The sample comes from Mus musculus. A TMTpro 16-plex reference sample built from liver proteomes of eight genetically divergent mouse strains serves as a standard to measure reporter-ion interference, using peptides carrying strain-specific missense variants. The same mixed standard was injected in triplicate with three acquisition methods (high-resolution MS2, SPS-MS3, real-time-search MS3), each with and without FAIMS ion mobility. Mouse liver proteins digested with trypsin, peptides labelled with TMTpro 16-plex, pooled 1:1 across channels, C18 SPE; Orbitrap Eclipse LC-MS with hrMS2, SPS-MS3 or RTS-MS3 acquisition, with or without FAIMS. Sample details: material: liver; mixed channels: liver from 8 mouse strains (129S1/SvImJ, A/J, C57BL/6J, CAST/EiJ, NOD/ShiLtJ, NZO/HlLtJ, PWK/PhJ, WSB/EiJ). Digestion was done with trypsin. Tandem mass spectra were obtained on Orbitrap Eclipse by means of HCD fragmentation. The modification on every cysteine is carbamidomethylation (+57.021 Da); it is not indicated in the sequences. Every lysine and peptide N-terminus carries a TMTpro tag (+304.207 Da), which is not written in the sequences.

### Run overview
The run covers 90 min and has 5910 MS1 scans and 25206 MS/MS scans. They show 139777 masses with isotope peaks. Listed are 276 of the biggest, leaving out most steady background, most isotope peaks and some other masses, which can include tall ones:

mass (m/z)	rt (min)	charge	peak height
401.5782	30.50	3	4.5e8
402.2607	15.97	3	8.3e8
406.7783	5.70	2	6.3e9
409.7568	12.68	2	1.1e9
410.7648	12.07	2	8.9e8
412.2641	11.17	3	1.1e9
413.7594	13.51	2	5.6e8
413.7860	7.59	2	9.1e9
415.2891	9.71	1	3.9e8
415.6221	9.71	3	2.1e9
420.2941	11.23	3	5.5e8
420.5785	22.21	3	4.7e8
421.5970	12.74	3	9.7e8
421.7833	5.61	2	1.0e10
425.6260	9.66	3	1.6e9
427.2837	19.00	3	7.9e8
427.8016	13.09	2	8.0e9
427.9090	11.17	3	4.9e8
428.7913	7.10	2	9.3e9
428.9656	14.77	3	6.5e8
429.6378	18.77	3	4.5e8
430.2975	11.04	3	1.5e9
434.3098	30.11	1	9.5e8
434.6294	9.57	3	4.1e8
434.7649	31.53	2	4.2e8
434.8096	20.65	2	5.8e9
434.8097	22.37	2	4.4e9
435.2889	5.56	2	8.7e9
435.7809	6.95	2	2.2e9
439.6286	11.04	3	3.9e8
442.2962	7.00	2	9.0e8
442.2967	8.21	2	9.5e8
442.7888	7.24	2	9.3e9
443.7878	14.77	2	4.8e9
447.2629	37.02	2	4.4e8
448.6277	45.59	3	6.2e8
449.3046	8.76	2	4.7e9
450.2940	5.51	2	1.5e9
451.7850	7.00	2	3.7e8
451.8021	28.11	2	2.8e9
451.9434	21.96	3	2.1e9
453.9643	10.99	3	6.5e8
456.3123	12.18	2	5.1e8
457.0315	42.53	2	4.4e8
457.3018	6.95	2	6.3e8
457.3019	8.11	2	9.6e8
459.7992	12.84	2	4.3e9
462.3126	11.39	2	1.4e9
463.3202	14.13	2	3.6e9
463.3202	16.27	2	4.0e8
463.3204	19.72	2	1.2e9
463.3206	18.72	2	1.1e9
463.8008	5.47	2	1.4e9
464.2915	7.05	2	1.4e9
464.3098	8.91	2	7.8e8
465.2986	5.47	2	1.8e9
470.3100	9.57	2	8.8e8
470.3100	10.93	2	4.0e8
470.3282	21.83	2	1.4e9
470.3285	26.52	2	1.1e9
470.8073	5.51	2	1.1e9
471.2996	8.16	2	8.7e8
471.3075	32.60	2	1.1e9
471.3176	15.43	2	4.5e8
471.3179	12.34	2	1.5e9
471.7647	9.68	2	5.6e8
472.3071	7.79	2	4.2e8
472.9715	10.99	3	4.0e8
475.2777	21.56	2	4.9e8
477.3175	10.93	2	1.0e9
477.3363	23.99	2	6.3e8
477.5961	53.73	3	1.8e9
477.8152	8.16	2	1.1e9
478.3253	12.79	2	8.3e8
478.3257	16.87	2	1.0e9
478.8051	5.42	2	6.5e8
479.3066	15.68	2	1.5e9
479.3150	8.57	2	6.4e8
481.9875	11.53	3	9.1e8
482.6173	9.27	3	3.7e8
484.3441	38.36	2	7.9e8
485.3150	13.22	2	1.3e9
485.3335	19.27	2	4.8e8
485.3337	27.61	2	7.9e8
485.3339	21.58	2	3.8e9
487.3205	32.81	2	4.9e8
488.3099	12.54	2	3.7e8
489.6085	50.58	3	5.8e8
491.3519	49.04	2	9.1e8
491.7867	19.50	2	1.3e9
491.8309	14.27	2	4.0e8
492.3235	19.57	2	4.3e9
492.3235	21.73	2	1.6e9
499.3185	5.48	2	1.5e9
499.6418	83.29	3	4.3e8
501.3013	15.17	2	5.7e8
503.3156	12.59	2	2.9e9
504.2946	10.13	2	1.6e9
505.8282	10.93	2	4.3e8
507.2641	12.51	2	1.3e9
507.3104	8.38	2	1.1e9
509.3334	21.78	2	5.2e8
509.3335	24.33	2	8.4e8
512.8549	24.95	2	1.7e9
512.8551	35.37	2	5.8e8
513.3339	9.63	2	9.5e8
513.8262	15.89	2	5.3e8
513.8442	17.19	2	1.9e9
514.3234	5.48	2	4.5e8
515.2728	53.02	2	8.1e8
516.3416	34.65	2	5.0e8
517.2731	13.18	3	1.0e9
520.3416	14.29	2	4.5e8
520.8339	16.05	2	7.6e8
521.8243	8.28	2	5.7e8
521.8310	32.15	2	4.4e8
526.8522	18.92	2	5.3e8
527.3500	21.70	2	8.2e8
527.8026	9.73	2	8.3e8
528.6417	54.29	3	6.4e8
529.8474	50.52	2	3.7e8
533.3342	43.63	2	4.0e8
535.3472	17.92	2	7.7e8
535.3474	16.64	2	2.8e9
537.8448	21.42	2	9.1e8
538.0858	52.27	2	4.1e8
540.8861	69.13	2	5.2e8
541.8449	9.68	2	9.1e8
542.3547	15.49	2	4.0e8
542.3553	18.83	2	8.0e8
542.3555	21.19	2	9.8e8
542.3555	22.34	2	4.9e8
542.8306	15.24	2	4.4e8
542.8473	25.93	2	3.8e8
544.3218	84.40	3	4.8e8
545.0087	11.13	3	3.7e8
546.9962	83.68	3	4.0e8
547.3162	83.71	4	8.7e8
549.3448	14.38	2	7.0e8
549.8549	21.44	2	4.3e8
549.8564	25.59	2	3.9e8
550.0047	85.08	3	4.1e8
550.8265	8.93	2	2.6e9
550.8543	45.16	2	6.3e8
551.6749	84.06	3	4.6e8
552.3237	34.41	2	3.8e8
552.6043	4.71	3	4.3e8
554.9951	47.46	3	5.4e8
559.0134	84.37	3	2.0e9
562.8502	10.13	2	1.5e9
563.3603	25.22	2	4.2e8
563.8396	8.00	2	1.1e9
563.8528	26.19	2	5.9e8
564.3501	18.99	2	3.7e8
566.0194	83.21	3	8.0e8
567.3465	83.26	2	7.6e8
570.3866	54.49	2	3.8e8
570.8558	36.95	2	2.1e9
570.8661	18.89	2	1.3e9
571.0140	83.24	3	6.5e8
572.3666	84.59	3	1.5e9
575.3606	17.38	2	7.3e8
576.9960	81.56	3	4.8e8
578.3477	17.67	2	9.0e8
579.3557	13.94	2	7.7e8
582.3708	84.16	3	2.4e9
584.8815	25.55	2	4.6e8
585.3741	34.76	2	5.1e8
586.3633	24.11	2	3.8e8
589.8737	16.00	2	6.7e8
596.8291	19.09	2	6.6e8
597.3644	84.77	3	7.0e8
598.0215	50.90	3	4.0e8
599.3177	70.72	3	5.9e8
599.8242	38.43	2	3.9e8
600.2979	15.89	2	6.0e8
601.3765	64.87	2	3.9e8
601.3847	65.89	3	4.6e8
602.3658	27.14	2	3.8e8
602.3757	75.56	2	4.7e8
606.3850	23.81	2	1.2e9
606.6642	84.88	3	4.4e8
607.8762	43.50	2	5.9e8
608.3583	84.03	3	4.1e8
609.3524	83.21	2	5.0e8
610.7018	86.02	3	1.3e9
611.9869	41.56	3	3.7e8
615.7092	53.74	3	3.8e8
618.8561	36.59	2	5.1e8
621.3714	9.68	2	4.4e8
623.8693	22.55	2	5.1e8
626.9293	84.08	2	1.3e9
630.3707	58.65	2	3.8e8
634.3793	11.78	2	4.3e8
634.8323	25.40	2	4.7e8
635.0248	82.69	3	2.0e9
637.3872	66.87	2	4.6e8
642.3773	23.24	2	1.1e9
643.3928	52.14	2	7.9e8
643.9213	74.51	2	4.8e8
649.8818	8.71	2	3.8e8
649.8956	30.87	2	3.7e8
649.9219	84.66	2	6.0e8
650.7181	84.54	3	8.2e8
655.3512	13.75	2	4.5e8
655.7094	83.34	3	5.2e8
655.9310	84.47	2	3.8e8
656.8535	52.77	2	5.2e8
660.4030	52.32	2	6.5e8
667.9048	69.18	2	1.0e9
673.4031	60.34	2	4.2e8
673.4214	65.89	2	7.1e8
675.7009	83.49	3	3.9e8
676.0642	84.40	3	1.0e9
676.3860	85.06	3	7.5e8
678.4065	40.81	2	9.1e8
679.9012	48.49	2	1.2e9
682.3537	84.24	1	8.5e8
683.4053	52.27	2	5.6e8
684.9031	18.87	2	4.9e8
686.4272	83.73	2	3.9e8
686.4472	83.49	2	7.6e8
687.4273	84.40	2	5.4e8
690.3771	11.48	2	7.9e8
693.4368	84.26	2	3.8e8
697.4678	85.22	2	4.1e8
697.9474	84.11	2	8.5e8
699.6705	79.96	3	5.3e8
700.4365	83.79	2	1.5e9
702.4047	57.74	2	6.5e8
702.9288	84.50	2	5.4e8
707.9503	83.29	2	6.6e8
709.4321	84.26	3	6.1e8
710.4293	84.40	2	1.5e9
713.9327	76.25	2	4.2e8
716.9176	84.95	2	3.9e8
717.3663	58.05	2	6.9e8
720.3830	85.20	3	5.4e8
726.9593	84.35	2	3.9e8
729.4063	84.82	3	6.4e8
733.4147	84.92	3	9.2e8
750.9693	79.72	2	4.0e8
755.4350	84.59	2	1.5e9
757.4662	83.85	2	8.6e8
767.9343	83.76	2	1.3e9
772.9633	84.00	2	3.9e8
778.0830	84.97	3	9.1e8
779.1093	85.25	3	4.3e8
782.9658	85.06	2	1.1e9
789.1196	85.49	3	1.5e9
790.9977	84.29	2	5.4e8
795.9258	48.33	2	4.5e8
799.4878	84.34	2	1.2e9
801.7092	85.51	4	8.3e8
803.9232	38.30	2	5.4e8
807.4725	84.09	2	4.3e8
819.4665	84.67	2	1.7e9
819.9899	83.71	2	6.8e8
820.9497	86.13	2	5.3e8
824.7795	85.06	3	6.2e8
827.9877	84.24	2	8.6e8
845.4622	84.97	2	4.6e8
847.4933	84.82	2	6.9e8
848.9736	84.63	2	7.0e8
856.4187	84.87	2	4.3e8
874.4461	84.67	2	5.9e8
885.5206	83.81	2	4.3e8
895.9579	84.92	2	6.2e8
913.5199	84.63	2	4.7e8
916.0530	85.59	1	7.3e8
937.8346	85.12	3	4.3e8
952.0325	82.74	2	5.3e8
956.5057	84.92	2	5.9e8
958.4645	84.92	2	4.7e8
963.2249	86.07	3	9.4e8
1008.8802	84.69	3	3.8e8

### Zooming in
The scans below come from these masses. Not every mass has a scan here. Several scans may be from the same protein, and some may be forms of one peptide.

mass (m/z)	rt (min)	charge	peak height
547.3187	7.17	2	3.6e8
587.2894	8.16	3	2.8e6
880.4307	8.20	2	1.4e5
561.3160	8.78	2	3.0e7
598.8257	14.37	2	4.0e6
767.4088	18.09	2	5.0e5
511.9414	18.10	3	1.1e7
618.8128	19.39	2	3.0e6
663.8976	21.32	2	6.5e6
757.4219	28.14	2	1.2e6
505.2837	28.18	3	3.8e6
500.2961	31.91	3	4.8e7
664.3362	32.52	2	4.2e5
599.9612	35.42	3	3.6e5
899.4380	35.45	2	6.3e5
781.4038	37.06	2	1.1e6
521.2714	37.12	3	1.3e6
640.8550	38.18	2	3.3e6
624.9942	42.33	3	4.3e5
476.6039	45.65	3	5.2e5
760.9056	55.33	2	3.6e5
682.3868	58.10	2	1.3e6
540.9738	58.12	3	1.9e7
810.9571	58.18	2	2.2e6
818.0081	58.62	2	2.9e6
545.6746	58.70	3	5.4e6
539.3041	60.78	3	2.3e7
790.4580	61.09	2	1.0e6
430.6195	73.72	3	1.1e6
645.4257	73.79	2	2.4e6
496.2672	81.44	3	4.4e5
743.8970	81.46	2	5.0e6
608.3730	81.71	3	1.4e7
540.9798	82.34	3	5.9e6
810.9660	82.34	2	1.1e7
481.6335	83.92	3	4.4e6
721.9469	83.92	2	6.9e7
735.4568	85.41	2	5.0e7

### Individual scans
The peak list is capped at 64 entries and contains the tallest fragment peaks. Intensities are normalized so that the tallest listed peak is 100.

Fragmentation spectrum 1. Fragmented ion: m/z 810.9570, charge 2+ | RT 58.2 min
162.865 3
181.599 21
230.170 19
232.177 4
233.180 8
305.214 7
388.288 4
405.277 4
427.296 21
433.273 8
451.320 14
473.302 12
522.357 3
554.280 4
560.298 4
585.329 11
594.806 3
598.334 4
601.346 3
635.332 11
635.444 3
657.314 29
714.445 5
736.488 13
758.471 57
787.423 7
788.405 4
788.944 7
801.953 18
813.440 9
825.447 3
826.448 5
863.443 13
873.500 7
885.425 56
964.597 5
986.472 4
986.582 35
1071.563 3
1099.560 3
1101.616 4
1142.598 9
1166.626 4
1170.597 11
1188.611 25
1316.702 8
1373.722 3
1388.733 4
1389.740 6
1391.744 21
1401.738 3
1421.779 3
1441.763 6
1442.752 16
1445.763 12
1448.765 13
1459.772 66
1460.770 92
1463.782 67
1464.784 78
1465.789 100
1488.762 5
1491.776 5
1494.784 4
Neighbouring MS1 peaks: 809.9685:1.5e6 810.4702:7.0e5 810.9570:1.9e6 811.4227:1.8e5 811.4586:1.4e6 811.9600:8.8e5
Peak annotations: {"305.214": "intact tag", "405.277": "a1", "433.273": "b1", "451.320": "y1", "522.357": "y2", "635.332": "b3", "635.444": "y3", "736.488": "y4", "801.953": "p-H2O 2+", "873.500": "y5", "885.425": "b5", "986.472": "b6", "986.582": "y6", "1071.563": "a7", "1099.560": "b7", "1101.616": "y7", "1142.598": "a8", "1170.597": "b8"}
Likeliest peptide: QSDLDTLAK, carrying a sodium ion in place of a proton (+21.982 Da) at an undetermined site - 90%
Source protein: Ornithine transcarbamylase, mitochondrial (Otc, P11725)

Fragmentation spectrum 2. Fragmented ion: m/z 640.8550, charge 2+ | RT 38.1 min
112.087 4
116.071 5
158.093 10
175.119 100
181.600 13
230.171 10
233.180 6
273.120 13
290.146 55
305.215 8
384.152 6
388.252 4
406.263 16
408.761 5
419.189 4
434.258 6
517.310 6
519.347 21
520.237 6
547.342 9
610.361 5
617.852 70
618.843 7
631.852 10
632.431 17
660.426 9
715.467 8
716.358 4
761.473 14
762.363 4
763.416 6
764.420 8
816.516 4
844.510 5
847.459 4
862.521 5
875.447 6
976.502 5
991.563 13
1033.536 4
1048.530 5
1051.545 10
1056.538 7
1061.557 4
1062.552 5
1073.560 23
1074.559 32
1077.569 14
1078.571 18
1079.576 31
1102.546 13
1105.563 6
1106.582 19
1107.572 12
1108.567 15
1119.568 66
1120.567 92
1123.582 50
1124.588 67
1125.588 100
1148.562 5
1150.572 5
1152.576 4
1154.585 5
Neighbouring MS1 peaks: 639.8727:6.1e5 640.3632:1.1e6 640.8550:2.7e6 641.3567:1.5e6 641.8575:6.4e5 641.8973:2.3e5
Peak annotations: {"112.087": "R-NH3 immonium", "158.093": "y1-NH3", "175.119": "y1", "273.120": "y2-NH3", "290.146": "y2", "305.215": "intact tag", "406.263": "b1", "419.189": "y3", "519.347": "b2", "520.237": "y4", "631.852": "p-H2O 2+", "632.431": "b3", "761.473": "b4", "762.363": "y6", "844.510": "b5-H2O", "862.521": "b5", "875.447": "y7", "991.563": "b6", "1106.582": "b7", "1107.572": "b7 13C", "1108.567": "b7 13C2"}
Likeliest peptide: TILT(fo)TEDR - 85% or something unlisted - 15%
Source protein: Flavin-containing monooxygenase 5 (Fmo5, P97872)

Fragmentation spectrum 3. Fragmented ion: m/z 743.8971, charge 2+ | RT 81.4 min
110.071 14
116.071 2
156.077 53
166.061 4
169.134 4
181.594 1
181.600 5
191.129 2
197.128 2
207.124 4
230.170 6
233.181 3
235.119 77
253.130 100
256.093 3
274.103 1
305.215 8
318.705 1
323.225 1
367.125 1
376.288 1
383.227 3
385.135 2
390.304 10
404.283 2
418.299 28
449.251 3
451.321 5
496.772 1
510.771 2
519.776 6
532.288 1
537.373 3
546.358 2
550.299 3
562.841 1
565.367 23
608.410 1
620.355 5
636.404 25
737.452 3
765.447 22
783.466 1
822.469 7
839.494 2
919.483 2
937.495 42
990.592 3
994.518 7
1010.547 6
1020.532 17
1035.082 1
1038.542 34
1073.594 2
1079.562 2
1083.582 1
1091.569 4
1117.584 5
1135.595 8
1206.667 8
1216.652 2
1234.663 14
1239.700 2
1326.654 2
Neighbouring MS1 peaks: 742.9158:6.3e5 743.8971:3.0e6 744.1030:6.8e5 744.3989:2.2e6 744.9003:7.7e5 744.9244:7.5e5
Peak annotations: {"110.071": "H immonium", "156.077": "y1", "169.134": "internal PV-CO", "197.128": "internal PV", "235.119": "y2-H2O", "253.130": "y2", "256.093": "internal GDT-H2O", "274.103": "internal GDT", "305.215": "intact tag", "390.304": "a1", "418.299": "b1", "449.251": "y4", "532.288": "y5-H2O", "537.373": "a2", "550.299": "y5", "565.367": "b2", "608.410": "a3", "636.404": "b3", "737.452": "a4", "765.447": "b4", "822.469": "b5", "919.483": "b6-H2O", "937.495": "b6", "1010.547": "a7", "1020.532": "b7-H2O", "1038.542": "b7", "1117.584": "b8-H2O", "1135.595": "b8", "1206.667": "a9", "1216.652": "b9-H2O", "1234.663": "b9"}
Likeliest peptide: LFAEGDTPVPH - 99%
Source protein: Nicotinate-nucleotide pyrophosphorylase [carboxylating] (Qprt, Q91X91)

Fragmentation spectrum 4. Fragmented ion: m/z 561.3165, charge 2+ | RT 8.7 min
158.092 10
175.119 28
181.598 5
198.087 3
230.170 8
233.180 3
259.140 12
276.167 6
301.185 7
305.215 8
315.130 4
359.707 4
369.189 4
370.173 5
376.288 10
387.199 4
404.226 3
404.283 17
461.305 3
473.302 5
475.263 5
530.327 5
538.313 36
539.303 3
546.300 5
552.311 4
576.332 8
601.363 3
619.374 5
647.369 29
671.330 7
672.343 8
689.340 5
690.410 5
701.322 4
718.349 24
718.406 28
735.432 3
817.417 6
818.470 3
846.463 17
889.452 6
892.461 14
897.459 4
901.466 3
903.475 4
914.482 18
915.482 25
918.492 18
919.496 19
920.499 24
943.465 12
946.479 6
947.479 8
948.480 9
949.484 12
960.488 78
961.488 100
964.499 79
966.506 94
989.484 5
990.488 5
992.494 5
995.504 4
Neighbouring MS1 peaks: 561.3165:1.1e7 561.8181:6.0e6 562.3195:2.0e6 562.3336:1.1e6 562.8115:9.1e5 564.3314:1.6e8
Peak annotations: {"158.092": "y1-NH3", "175.119": "y1", "259.140": "y2-NH3", "276.167": "y2", "305.215": "intact tag", "315.130": "internal GS(fo)AA", "376.288": "a1", "387.199": "y3-NH3", "404.226": "y3", "404.283": "b1", "461.305": "b2", "475.263": "y4", "546.300": "y5", "552.311": "p-H2O 2+", "576.332": "b3", "619.374": "a4", "647.369": "b4", "690.410": "a5", "701.322": "y7-NH3", "718.349": "y7", "718.406": "b5", "818.470": "a6", "846.463": "b6"}
Likeliest peptide: VGS(fo)AAQTR - 90%
Source protein: ATP synthase F(1) complex subunit alpha, mitochondrial (Atp5f1a, Q03265)

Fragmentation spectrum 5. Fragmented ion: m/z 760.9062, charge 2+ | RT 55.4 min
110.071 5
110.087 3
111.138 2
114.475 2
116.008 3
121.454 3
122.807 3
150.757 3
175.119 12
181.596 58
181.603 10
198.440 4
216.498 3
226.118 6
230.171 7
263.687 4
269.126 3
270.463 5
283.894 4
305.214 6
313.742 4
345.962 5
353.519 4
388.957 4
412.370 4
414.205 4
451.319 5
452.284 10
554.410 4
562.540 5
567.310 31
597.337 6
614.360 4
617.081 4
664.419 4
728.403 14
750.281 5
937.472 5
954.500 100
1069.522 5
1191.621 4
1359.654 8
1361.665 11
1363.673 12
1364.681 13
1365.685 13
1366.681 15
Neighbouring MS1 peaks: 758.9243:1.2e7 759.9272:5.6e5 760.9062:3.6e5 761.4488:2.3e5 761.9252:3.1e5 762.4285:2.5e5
Peak annotations: {"175.119": "y1", "226.118": "internal PQ", "305.214": "intact tag", "452.284": "b1", "567.310": "b2", "597.337": "y5-NH3", "614.360": "y5", "728.403": "y6", "937.472": "y8-NH3", "954.500": "y8", "1069.522": "y9"}
Likeliest peptide: FDPENPQTLR - 99%
Source protein: RNA-binding protein with multiple splicing 2 (Rbpms2, Q8VC52)

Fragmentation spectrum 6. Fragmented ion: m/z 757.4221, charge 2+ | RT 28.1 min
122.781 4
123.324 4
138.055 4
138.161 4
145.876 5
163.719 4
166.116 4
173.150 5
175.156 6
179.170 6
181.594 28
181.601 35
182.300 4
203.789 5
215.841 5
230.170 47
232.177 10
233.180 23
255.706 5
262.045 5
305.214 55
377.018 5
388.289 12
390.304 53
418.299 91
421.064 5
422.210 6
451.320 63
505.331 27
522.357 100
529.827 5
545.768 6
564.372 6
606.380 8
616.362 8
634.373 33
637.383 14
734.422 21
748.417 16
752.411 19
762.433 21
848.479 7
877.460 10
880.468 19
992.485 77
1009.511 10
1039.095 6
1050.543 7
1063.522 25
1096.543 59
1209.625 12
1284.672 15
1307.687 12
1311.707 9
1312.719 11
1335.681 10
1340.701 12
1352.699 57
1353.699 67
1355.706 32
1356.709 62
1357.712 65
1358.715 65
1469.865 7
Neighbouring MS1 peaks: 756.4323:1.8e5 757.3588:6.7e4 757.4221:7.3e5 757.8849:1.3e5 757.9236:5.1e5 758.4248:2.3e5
Peak annotations: {"305.214": "intact tag", "390.304": "a1", "418.299": "b1", "451.320": "y1", "505.331": "b2", "522.357": "y2", "606.380": "a3", "616.362": "b3-H2O", "634.373": "b3", "637.383": "y3", "748.417": "p-H2O 2+", "752.411": "y4", "762.433": "b4", "877.460": "b5", "880.468": "y5", "992.485": "b6", "1009.511": "y6", "1063.522": "b7", "1096.543": "y7"}
Likeliest peptide: ISEQS(fo)DAK - 90%
Source protein: ATP synthase F(1) complex subunit alpha, mitochondrial (Atp5f1a, Q03265)

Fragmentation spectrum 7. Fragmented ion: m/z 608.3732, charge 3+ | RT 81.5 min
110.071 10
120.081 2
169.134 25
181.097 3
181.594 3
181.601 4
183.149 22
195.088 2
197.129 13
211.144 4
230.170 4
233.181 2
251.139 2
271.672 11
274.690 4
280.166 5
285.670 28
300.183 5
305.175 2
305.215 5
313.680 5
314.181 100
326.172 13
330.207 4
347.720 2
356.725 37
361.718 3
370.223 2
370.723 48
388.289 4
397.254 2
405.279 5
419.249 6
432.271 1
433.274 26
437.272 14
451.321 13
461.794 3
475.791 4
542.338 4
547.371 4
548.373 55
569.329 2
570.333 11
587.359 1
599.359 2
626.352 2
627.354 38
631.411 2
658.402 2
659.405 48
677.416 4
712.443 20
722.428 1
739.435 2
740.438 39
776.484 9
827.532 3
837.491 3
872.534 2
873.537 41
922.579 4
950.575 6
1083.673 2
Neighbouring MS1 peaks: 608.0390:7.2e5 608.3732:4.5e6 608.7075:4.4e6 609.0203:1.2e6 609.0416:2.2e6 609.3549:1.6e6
Peak annotations: {"110.071": "H immonium", "169.134": "internal PV-CO", "183.149": "internal IP-CO", "195.088": "internal HG", "197.129": "internal PV", "211.144": "internal IP", "274.690": "y2 2+", "285.670": "b2 2+", "305.175": "b3-H2O 2+", "305.215": "intact tag", "314.181": "b3 2+", "326.172": "internal PVT(fo)", "330.207": "y3-H2O 2+", "361.718": "b4-H2O 2+", "370.723": "b4 2+", "405.279": "a1", "419.249": "b5 2+", "433.274": "b1", "437.272": "y5 2+", "451.321": "y1", "475.791": "b6 2+", "542.338": "y7 2+", "548.373": "y2", "570.333": "b2", "599.359": "a3", "627.354": "b3", "659.405": "y3-H2O", "677.416": "y3", "712.443": "a4", "722.428": "b4-H2O", "740.438": "b4", "776.484": "y4", "837.491": "b5", "873.537": "y5", "922.579": "a6", "950.575": "b6", "1083.673": "y7"}
Likeliest peptide: QHGIPIPVT(fo)PK - 90%
Source protein: Argininosuccinate synthase (Ass1, P16460)

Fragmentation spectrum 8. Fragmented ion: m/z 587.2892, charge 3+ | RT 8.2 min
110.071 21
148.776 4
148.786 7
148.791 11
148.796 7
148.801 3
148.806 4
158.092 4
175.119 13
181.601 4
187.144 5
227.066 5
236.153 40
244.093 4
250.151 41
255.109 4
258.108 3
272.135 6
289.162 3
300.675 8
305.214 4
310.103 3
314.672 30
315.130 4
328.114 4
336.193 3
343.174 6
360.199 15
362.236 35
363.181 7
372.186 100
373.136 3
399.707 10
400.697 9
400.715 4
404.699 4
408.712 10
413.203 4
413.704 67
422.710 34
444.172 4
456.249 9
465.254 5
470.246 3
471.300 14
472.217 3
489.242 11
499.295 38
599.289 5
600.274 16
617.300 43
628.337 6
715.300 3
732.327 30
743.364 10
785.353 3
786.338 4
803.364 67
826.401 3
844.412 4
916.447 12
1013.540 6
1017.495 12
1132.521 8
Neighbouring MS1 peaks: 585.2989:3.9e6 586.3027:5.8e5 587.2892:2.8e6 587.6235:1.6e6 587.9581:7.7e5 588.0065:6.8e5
Peak annotations: {"110.071": "H immonium", "158.092": "y1-NH3", "175.119": "y1", "244.093": "internal DQ", "250.151": "b2 2+", "258.108": "internal QE", "272.135": "y2-NH3", "289.162": "y2", "305.214": "intact tag", "314.672": "b3 2+", "315.130": "internal ADQ", "343.174": "y3-NH3", "360.199": "y3", "362.236": "b1", "363.181": "b4-H2O 2+", "372.186": "b4 2+", "373.136": "internal DQE", "413.704": "b5-H2O 2+", "422.710": "b5 2+", "444.172": "internal ADQE", "470.246": "b6-H2O 2+", "471.300": "a2", "472.217": "y4-NH3", "489.242": "y4", "499.295": "b2", "599.289": "y5-H2O", "600.274": "y5-NH3", "617.300": "y5", "628.337": "b3", "715.300": "y6-NH3", "732.327": "y6", "743.364": "b4", "785.353": "y7-H2O", "786.338": "y7-NH3", "803.364": "y7", "826.401": "b5-H2O", "844.412": "b5", "916.447": "y8", "1017.495": "y9", "1132.521": "y10"}
Likeliest peptide: GHEDTIADQEANR - 99%
Source protein: Serum amyloid A-1 protein (Saa1, P05366)

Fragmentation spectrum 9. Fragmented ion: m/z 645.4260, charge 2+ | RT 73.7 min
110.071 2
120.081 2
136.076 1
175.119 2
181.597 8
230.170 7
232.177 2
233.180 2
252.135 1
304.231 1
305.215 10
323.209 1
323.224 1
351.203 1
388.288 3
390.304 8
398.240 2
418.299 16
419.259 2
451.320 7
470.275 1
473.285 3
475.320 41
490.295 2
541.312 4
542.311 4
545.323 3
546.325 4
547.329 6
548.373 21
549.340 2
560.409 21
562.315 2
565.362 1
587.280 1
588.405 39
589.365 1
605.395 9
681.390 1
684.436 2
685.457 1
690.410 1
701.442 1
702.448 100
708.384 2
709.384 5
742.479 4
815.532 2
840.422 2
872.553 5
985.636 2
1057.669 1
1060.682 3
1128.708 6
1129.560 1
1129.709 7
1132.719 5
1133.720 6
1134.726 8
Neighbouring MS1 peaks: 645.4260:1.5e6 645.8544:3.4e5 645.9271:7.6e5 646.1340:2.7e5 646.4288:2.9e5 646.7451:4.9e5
Peak annotations: {"252.135": "internal PGP", "305.215": "intact tag", "390.304": "a1", "418.299": "b1", "451.320": "y1", "475.320": "b2", "548.373": "y2", "560.409": "a3", "588.405": "b3", "605.395": "y3", "684.436": "y4-H2O", "685.457": "b4", "702.448": "y4", "742.479": "b5", "815.532": "y5", "872.553": "y6"}
Likeliest peptide: LGIPGPK - 99%
Source protein: Cytochrome P450 3A25 (Cyp3a25, O09158) (or a close relative)

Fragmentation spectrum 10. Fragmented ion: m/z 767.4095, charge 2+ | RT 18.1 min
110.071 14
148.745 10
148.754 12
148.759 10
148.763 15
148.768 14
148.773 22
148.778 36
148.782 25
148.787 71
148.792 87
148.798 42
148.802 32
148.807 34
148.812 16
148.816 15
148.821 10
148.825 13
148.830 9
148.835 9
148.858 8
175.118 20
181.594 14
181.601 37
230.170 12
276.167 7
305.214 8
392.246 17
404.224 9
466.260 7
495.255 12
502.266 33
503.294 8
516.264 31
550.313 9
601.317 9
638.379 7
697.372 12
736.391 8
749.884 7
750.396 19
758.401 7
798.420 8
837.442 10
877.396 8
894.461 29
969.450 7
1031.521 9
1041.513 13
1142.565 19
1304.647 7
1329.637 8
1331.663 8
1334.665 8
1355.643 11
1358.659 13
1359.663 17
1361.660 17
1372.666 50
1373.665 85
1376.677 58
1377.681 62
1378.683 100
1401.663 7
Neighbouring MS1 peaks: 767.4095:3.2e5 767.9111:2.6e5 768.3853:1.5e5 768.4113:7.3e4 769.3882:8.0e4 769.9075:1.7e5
Peak annotations: {"110.071": "H immonium", "175.118": "y1", "276.167": "y2", "305.214": "intact tag", "392.246": "b1", "404.224": "y4", "503.294": "y5", "516.264": "b7 2+", "550.313": "b3", "601.317": "b9 2+", "697.372": "y7", "736.391": "b4", "758.401": "p-H2O 2+", "798.420": "y8", "837.442": "b5", "894.461": "b6", "1031.521": "b7", "1041.513": "y10", "1142.565": "y11"}
Likeliest peptide: STGWTGHVAGTR - 99%
Source protein: Nicotinate-nucleotide pyrophosphorylase [carboxylating] (Qprt, Q91X91)

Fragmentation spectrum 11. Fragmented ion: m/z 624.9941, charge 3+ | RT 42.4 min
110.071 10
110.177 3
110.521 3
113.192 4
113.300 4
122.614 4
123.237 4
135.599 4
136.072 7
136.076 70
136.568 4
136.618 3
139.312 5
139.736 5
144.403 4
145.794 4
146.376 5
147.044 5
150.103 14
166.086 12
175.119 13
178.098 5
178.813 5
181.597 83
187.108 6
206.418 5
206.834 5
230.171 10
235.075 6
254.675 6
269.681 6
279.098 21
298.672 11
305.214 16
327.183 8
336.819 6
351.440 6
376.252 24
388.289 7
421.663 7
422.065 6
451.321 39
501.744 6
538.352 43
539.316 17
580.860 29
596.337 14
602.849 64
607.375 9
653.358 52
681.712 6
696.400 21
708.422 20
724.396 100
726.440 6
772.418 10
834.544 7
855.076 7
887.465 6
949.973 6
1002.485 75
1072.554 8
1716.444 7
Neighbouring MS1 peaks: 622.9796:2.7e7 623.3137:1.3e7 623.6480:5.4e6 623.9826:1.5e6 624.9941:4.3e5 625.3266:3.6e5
Peak annotations: {"136.076": "Y immonium", "235.075": "internal M(ox)S", "269.681": "y2 2+", "279.098": "internal YD", "305.214": "intact tag", "376.252": "b1", "451.321": "y1", "538.352": "y2", "539.316": "b2", "596.337": "b3", "607.375": "y3-H2O", "653.358": "b4", "696.400": "a5", "708.422": "y4-CH4SO", "724.396": "b5", "772.418": "y4", "887.465": "b6", "1002.485": "b7"}
Likeliest peptide: AYGGAYDVM(ox)SSK - 99%
Source protein: Propionyl-CoA carboxylase beta chain, mitochondrial (Pccb, Q99MN9)

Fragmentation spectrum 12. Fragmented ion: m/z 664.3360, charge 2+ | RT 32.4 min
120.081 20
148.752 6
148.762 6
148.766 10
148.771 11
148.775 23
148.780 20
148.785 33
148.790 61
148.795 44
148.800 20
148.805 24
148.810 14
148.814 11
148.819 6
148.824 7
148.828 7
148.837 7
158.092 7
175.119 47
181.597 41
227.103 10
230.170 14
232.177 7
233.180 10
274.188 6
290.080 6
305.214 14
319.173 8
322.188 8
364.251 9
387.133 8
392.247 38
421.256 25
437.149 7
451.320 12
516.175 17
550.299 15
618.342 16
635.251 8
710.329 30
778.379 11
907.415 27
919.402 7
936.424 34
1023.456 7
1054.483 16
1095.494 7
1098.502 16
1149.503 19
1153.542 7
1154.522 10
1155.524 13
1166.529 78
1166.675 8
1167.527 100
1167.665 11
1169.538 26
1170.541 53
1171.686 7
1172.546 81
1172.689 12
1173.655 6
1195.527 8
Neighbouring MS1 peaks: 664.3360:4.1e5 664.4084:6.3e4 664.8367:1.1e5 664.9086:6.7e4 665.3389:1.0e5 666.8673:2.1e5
Peak annotations: {"120.081": "F immonium", "158.092": "y1-NH3", "175.119": "y1", "274.188": "y2", "305.214": "intact tag", "364.251": "a1", "387.133": "internal PEC", "392.247": "b1", "421.256": "y3", "437.149": "internal CEF", "516.175": "internal PECE", "550.299": "y4", "618.342": "b3", "710.329": "y5", "778.379": "b4", "907.415": "b5", "919.402": "y7-NH3", "936.424": "y7", "1054.483": "b6", "1153.542": "b7"}
Likeliest peptide: SPECEFVR - 99%
Source protein: Argininosuccinate synthase (Ass1, P16460)

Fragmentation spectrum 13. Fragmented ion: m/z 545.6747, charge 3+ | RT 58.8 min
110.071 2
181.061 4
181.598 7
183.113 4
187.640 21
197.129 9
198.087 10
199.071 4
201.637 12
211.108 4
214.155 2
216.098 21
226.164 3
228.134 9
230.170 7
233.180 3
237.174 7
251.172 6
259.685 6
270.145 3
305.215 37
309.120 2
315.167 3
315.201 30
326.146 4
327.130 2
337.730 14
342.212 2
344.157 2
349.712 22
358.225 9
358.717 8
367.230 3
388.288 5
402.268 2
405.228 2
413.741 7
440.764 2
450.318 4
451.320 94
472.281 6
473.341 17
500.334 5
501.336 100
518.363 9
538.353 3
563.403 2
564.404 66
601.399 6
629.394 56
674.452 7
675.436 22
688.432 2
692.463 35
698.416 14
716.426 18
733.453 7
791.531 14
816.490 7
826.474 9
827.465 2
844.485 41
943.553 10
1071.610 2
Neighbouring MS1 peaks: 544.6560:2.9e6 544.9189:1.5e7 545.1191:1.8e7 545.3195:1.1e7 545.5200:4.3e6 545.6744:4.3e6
Peak annotations: {"198.087": "internal QS-H2O", "216.098": "internal QS", "226.164": "y1 2+", "228.134": "internal VQ", "305.215": "intact tag", "315.167": "internal VQS", "326.146": "internal QSQ-H2O", "344.157": "internal QSQ", "402.268": "b1", "451.320": "y1", "473.341": "a2", "501.336": "b2", "564.404": "y2", "601.399": "a3", "629.394": "b3", "674.452": "y3-H2O", "675.436": "y3-NH3", "688.432": "a4", "692.463": "y3", "698.416": "b4-H2O", "716.426": "b4", "791.531": "y4", "816.490": "a5", "826.474": "b5-H2O", "827.465": "b5-NH3", "844.485": "b5", "943.553": "b6", "1071.610": "b7"}
Likeliest peptide: PVQSQVQLK - 99%
Source protein: Ornithine transcarbamylase, mitochondrial (Otc, P11725)

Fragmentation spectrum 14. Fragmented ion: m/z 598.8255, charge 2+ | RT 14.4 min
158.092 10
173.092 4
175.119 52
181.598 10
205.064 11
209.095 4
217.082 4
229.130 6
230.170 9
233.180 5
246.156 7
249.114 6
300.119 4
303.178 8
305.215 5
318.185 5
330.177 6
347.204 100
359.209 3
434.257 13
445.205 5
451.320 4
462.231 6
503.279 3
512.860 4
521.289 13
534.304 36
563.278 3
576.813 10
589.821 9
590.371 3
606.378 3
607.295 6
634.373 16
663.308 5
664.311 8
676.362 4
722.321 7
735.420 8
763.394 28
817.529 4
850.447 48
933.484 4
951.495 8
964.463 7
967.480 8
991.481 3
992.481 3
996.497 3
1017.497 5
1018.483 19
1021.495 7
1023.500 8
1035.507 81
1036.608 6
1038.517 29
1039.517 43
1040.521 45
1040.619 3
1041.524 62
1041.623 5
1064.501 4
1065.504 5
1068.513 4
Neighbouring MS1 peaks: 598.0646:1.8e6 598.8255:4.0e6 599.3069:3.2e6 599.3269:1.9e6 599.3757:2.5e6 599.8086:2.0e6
Peak annotations: {"158.092": "y1-NH3", "173.092": "internal TA", "175.119": "y1", "217.082": "internal TD", "229.130": "y2-NH3", "246.156": "y2", "305.215": "intact tag", "330.177": "y3-NH3", "347.204": "y3", "434.257": "b1", "445.205": "y4-NH3", "462.231": "y4", "503.279": "b2-H2O", "521.289": "b2", "563.278": "y5", "589.821": "p-H2O 2+", "606.378": "a3", "634.373": "b3", "676.362": "y6", "735.420": "b4", "763.394": "y7", "850.447": "b5", "933.484": "b6-H2O", "951.495": "b6"}
Likeliest peptide: ESLTDTAR - 99%
Source protein: Ornithine transcarbamylase, mitochondrial (Otc, P11725)

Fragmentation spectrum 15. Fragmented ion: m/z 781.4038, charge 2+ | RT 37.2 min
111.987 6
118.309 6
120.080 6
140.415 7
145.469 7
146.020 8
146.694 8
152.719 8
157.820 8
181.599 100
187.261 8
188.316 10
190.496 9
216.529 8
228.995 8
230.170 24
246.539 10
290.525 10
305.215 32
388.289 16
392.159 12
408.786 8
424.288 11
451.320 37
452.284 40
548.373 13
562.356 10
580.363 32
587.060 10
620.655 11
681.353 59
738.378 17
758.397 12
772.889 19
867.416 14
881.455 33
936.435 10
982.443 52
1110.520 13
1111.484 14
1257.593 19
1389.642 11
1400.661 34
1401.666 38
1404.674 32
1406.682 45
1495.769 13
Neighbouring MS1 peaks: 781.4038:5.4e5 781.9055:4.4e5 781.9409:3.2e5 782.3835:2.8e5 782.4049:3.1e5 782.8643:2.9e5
Peak annotations: {"120.080": "F immonium", "305.215": "intact tag", "424.288": "a1", "451.320": "y1", "452.284": "b1", "562.356": "y2-H2O", "580.363": "y2", "681.353": "b3", "738.378": "b4", "772.889": "p-NH3 2+", "867.416": "b5", "881.455": "y5", "982.443": "b6", "1110.520": "y7", "1111.484": "b7"}
Likeliest peptide: FNDGT(fo)DEK - 90%
Source protein: ATP synthase F(1) complex subunit alpha, mitochondrial (Atp5f1a, Q03265)

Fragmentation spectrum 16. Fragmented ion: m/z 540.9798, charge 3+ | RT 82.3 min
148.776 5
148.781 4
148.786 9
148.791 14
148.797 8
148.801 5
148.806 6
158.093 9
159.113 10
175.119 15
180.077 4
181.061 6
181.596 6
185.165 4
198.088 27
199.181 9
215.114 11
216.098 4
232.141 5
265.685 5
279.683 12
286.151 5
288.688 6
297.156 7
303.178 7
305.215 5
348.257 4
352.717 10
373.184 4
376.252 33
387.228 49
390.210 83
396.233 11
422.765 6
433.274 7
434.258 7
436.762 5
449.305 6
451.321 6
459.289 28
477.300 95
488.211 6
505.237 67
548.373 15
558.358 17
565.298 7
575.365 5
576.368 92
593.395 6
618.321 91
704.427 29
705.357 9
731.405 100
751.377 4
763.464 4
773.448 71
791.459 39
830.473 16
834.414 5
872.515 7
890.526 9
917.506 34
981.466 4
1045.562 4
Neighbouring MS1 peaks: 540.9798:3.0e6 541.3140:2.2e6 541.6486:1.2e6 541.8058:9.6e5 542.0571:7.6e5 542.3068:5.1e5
Peak annotations: {"158.093": "y1-NH3", "175.119": "y1", "198.088": "internal QS-H2O", "215.114": "y2-NH3", "216.098": "internal QS", "232.141": "y2", "286.151": "y3-NH3", "303.178": "y3", "305.215": "intact tag", "348.257": "a1", "373.184": "y4-NH3", "376.252": "b1", "390.210": "y4", "449.305": "a2", "459.289": "b2-H2O", "477.300": "b2", "488.211": "y5-NH3", "505.237": "y5", "548.373": "a3", "558.358": "b3-H2O", "576.368": "b3", "618.321": "y6", "704.427": "b4", "731.405": "y7", "763.464": "a5", "773.448": "b5-H2O", "791.459": "b5", "830.473": "y8", "872.515": "b6-H2O", "890.526": "b6", "917.506": "y9", "1045.562": "y10"}
Likeliest peptide: ATVQSVLLDSAGR - 99%
Source protein: All-trans-retinol 13,14-reductase (Retsat, Q64FW2)

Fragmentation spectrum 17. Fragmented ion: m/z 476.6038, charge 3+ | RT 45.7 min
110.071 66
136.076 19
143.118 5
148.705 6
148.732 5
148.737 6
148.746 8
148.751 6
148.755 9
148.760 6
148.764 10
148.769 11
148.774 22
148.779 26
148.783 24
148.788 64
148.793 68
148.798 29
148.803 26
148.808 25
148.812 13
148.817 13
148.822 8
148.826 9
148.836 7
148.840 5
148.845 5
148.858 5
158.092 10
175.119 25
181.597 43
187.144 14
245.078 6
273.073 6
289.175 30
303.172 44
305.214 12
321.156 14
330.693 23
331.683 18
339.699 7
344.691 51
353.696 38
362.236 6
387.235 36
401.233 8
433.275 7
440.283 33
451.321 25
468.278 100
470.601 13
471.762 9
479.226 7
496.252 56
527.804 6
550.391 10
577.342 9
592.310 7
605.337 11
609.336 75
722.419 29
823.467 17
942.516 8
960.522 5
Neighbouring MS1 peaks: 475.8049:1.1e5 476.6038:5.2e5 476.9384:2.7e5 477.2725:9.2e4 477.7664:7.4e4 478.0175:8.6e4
Peak annotations: {"110.071": "H immonium", "136.076": "Y immonium", "158.092": "y1-NH3", "175.119": "y1", "303.172": "b2 2+", "305.214": "intact tag", "321.156": "y2-NH3", "344.691": "b3-H2O 2+", "353.696": "b3 2+", "401.233": "b4-H2O 2+", "440.283": "a1", "468.278": "b1", "470.601": "p-H2O 3+", "471.762": "y8-H2O 2+", "479.226": "y4-NH3", "496.252": "y4", "577.342": "a2", "592.310": "y5-NH3", "605.337": "b2", "609.336": "y5", "722.419": "y6", "823.467": "y7", "942.516": "y8-H2O", "960.522": "y8"}
Likeliest peptide: YHTLLGTYR - 99%
Source protein: Stabilin-2 (Stab2, Q8R4U0)

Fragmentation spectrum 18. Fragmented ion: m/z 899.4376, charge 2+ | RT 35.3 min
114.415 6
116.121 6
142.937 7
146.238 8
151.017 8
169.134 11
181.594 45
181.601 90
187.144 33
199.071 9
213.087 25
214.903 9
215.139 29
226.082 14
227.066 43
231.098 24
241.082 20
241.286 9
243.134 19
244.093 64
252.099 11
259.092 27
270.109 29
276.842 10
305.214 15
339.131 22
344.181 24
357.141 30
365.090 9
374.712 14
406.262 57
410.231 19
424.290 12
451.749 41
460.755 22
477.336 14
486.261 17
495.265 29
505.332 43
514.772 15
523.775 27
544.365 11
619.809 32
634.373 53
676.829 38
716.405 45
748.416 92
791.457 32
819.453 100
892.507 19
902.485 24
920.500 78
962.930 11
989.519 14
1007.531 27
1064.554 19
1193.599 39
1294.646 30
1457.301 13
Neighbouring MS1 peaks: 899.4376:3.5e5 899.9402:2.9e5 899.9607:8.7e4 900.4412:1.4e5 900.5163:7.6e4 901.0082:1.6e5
Peak annotations: {"244.093": "y2-H2O", "305.214": "intact tag", "344.181": "internal ETL", "406.262": "b1", "477.336": "a2", "505.332": "b2", "634.373": "b3", "748.416": "b4", "791.457": "a5", "819.453": "b5", "892.507": "a6", "902.485": "b6-H2O", "920.500": "b6", "989.519": "b7-H2O", "1007.531": "b7", "1064.554": "b8", "1193.599": "b9", "1294.646": "b10"}
Likeliest peptide: TVENATSGETLEEN - 99%
Source protein: Proliferation-associated protein 2G4 (Pa2g4, P50580)

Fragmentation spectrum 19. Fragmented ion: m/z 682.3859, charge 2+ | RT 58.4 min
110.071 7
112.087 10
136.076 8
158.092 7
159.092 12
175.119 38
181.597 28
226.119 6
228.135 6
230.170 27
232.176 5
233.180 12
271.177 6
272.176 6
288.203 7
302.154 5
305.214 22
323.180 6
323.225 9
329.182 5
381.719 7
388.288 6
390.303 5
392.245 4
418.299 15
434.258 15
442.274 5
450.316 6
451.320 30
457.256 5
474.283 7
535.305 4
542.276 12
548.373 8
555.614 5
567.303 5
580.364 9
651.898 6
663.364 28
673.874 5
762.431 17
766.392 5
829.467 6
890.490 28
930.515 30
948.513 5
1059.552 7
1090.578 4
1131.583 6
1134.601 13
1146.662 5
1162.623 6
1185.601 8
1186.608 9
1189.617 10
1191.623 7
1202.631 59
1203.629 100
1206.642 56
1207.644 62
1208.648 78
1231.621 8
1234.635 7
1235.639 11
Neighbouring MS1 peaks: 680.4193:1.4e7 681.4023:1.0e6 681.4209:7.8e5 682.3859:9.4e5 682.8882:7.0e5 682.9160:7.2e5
Peak annotations: {"112.087": "R-NH3 immonium", "158.092": "y1-NH3", "159.092": "W immonium", "175.119": "y1", "271.177": "y2-NH3", "288.203": "y2", "305.214": "intact tag", "329.182": "internal TQV", "434.258": "b1", "457.256": "y3-NH3", "474.283": "y3", "535.305": "b2", "542.276": "internal QVQW", "663.364": "b3", "673.874": "p-NH3 2+", "762.431": "b4", "829.467": "y6", "890.490": "b5", "930.515": "y7", "1059.552": "b6-NH3"}
Likeliest peptide: ETQVQWLR - 99%
Source protein: Ethanolamine kinase 2 (Etnk2, A7MCT6)

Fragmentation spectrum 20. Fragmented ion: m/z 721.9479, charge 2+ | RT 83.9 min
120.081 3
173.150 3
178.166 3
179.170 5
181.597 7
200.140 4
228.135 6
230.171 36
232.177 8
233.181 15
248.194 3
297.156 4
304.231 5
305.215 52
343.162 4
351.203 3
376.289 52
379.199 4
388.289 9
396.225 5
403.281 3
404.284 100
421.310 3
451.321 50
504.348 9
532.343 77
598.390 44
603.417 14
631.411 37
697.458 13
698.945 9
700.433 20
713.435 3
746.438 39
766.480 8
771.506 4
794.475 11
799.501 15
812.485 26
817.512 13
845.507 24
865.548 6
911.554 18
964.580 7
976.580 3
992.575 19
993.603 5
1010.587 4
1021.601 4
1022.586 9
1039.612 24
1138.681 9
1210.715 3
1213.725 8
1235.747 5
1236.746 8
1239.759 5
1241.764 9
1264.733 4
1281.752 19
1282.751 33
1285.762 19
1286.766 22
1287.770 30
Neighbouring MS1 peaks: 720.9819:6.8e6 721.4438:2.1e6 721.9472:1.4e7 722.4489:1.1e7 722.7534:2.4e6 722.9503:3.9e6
Peak annotations: {"120.081": "F immonium", "200.140": "internal QV-CO", "228.135": "internal QV", "305.215": "intact tag", "343.162": "internal QVS(fo)", "376.289": "a1", "404.284": "b1", "451.321": "y1", "504.348": "a2", "532.343": "b2", "598.390": "y2", "603.417": "a3", "631.411": "b3", "697.458": "y3", "713.435": "p-NH3 2+", "746.438": "b4", "794.475": "y4-H2O", "812.485": "y4", "817.512": "a5", "845.507": "b5", "911.554": "y5", "964.580": "a6", "992.575": "b6", "1021.601": "y6-H2O", "1022.586": "y6-NH3", "1039.612": "y6"}
Likeliest peptide: VQVS(fo)VFK - 90%
Source protein: Argininosuccinate synthase (Ass1, P16460)

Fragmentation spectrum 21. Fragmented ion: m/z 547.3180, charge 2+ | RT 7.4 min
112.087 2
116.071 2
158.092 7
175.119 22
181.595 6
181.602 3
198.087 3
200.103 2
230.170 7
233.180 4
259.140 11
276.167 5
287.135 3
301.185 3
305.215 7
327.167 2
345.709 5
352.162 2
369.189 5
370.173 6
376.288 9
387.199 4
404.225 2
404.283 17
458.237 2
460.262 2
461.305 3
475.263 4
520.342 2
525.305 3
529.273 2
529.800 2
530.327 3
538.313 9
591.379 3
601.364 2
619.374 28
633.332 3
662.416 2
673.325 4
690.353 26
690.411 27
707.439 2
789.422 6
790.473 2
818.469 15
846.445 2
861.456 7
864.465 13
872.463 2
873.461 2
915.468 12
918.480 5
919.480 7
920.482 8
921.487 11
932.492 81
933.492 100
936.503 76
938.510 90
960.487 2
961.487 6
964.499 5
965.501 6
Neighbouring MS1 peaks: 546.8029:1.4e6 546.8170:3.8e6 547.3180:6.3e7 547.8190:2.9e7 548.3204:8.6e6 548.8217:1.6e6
Compared with scan 4, this peptide measures about 28.00 Da lighter. Recurring here: that scan's b1, b2, y1, y2, y3 and y4. Shifted by that mass: that scan's b4 to 619.374, b5 to 690.411, b6 to 818.469, y7 to 690.353.
Peak annotations: {"112.087": "R-NH3 immonium", "158.092": "y1-NH3", "175.119": "y1", "259.140": "y2-NH3", "276.167": "y2", "287.135": "internal GSAA", "305.215": "intact tag", "376.288": "a1", "387.199": "y3-NH3", "404.225": "y3", "404.283": "b1", "458.237": "y4-NH3", "461.305": "b2", "475.263": "y4", "520.342": "a3", "529.273": "y5-NH3", "530.327": "b3-H2O", "538.313": "p-H2O 2+", "591.379": "a4", "601.364": "b4-H2O", "619.374": "b4", "633.332": "y6", "662.416": "a5", "673.325": "y7-NH3", "690.353": "y7", "690.411": "b5", "790.473": "a6", "818.469": "b6"}
Likeliest peptide: VGSAAQTR - 99%
Source protein: ATP synthase F(1) complex subunit alpha, mitochondrial (Atp5f1a, Q03265)

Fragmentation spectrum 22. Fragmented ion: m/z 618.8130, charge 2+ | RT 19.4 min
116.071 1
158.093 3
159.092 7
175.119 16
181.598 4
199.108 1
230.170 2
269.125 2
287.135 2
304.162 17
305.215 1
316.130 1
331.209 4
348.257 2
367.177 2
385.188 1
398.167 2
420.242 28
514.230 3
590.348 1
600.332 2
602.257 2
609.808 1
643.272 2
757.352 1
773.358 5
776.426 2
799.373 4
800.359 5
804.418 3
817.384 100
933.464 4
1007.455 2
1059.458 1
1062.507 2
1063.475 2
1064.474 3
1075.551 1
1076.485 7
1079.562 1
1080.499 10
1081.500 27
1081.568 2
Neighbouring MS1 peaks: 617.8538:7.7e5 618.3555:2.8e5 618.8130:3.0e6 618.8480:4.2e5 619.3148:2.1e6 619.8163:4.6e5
Peak annotations: {"158.093": "y1-NH3", "159.092": "W immonium", "175.119": "y1", "199.108": "internal PT", "287.135": "y2-NH3", "304.162": "y2", "305.215": "intact tag", "316.130": "internal WE", "367.177": "internal PTW-H2O", "385.188": "internal PTW", "420.242": "b1", "514.230": "internal PTWE", "590.348": "a3", "600.332": "b3-H2O", "602.257": "y4-NH3", "609.808": "p-H2O 2+", "643.272": "internal PTWEE", "776.426": "a4", "799.373": "y6-H2O", "800.359": "y6-NH3", "804.418": "b4", "817.384": "y6", "933.464": "b5", "1062.507": "b6"}
Likeliest peptide: DPTWEER - 95%
Source protein: All-trans-retinol 13,14-reductase (Retsat, Q64FW2)

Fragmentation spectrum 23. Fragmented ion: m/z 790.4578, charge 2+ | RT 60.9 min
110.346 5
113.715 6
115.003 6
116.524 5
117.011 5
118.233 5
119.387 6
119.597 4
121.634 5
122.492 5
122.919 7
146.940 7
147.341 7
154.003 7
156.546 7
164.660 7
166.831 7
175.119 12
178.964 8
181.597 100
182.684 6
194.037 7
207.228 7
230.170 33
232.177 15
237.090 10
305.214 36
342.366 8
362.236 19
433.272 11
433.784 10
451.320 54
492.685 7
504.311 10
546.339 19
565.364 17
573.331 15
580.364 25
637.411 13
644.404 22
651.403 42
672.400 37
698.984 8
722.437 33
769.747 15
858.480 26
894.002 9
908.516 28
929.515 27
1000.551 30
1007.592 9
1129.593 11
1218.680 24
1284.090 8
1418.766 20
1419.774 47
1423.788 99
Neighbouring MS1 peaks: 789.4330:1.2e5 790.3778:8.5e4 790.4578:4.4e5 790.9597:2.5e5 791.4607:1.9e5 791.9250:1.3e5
Peak annotations: {"305.214": "intact tag", "362.236": "b1", "451.320": "y1", "573.331": "b4", "580.364": "y2", "644.404": "a5", "651.403": "y3", "672.400": "b5", "722.437": "y4", "858.480": "b6", "908.516": "y5", "929.515": "b7", "1000.551": "b8", "1007.592": "y6", "1129.593": "b9", "1218.680": "y9"}
Likeliest peptide: GPGGVWAAEK - 99%
Source protein: Serum amyloid A-1 protein (Saa1, P05366) (or a close relative)

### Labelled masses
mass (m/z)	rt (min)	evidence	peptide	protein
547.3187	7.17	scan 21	VGSAAQTR	Atp5f1a
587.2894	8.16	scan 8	GHEDTIADQEANR	Saa1
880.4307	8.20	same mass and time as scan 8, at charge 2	GHEDTIADQEANR	Saa1
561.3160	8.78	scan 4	VGS(fo)AAQTR	Atp5f1a
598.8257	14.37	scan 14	ESLTDTAR	Otc
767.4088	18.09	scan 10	STGWTGHVAGTR	Qprt
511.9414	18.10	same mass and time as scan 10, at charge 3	STGWTGHVAGTR	Qprt
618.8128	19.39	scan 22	DPTWEER	Retsat
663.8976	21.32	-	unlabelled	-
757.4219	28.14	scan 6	ISEQS(fo)DAK	Atp5f1a
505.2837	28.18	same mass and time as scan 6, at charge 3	ISEQS(fo)DAK	Atp5f1a
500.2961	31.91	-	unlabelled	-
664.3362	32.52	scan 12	SPECEFVR	Ass1
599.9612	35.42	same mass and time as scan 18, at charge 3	TVENATSGETLEEN	Pa2g4
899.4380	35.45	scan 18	TVENATSGETLEEN	Pa2g4
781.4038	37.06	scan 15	FNDGT(fo)DEK	Atp5f1a
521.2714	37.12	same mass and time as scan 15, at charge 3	FNDGT(fo)DEK	Atp5f1a
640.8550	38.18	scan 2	TILT(fo)TEDR	Fmo5
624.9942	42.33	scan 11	AYGGAYDVM(ox)SSK	Pccb
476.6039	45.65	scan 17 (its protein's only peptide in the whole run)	YHTLLGTYR	Stab2 (rests on one peptide)
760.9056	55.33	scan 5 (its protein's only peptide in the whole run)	FDPENPQTLR	Rbpms2 (rests on one peptide)
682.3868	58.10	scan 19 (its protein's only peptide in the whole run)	ETQVQWLR	Etnk2 (rests on one peptide)
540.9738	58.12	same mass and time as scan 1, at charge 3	QSDLDTLAK and a sodium ion in place of a proton (+21.982 Da), position not fixed by the fragments	Otc
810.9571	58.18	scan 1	QSDLDTLAK with a sodium ion in place of a proton (+21.982 Da) (unlocalised)	Otc
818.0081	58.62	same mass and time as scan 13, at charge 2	PVQSQVQLK	Otc
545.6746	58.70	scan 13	PVQSQVQLK	Otc
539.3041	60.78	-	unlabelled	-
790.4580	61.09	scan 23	GPGGVWAAEK	Saa1 (or a close relative)
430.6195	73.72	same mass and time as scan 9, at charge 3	LGIPGPK	Cyp3a25 (or a close relative)
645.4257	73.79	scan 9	LGIPGPK	Cyp3a25 (or a close relative)
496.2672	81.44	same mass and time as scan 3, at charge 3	LFAEGDTPVPH	Qprt
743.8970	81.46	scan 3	LFAEGDTPVPH	Qprt
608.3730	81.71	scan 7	QHGIPIPVT(fo)PK	Ass1
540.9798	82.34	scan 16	ATVQSVLLDSAGR	Retsat
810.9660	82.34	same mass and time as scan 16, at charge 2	ATVQSVLLDSAGR	Retsat
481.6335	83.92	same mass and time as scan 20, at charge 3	VQVS(fo)VFK	Ass1
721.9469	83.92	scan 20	VQVS(fo)VFK	Ass1
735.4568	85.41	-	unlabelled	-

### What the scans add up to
- Scans 1, 13 and 14: 3 peptides of Ornithine transcarbamylase, mitochondrial (Otc, P11725). These scans cover residues 30-38, 122-129 and 145-153 of its 354 residues.
- Scans 3 and 10: 2 peptides of Nicotinate-nucleotide pyrophosphorylase [carboxylating] (Qprt, Q91X91). These scans cover residues 127-138 and 285-295 of its 299 residues.
- Scans 4, 6, 15 and 21: 3 peptides of ATP synthase F(1) complex subunit alpha, mitochondrial (Atp5f1a, Q03265). These scans cover residues 232-239, 417-424 and 532-539 of its 553 residues.
- Scans 7, 12 and 20: 3 peptides of Argininosuccinate synthase (Ass1, P16460). These scans cover residues 166-176, 328-335 and 349-355 of its 412 residues.
- Scans 8 and 23: 2 peptides of Serum amyloid A-1 protein (Saa1, P05366). These scans cover residues 66-75 and 90-102 of its 122 residues. 1 of the peptides could also come from a close relative.
- Scans 16 and 22: 2 peptides of All-trans-retinol 13,14-reductase (Retsat, Q64FW2). These scans cover residues 317-329 and 446-452 of its 609 residues.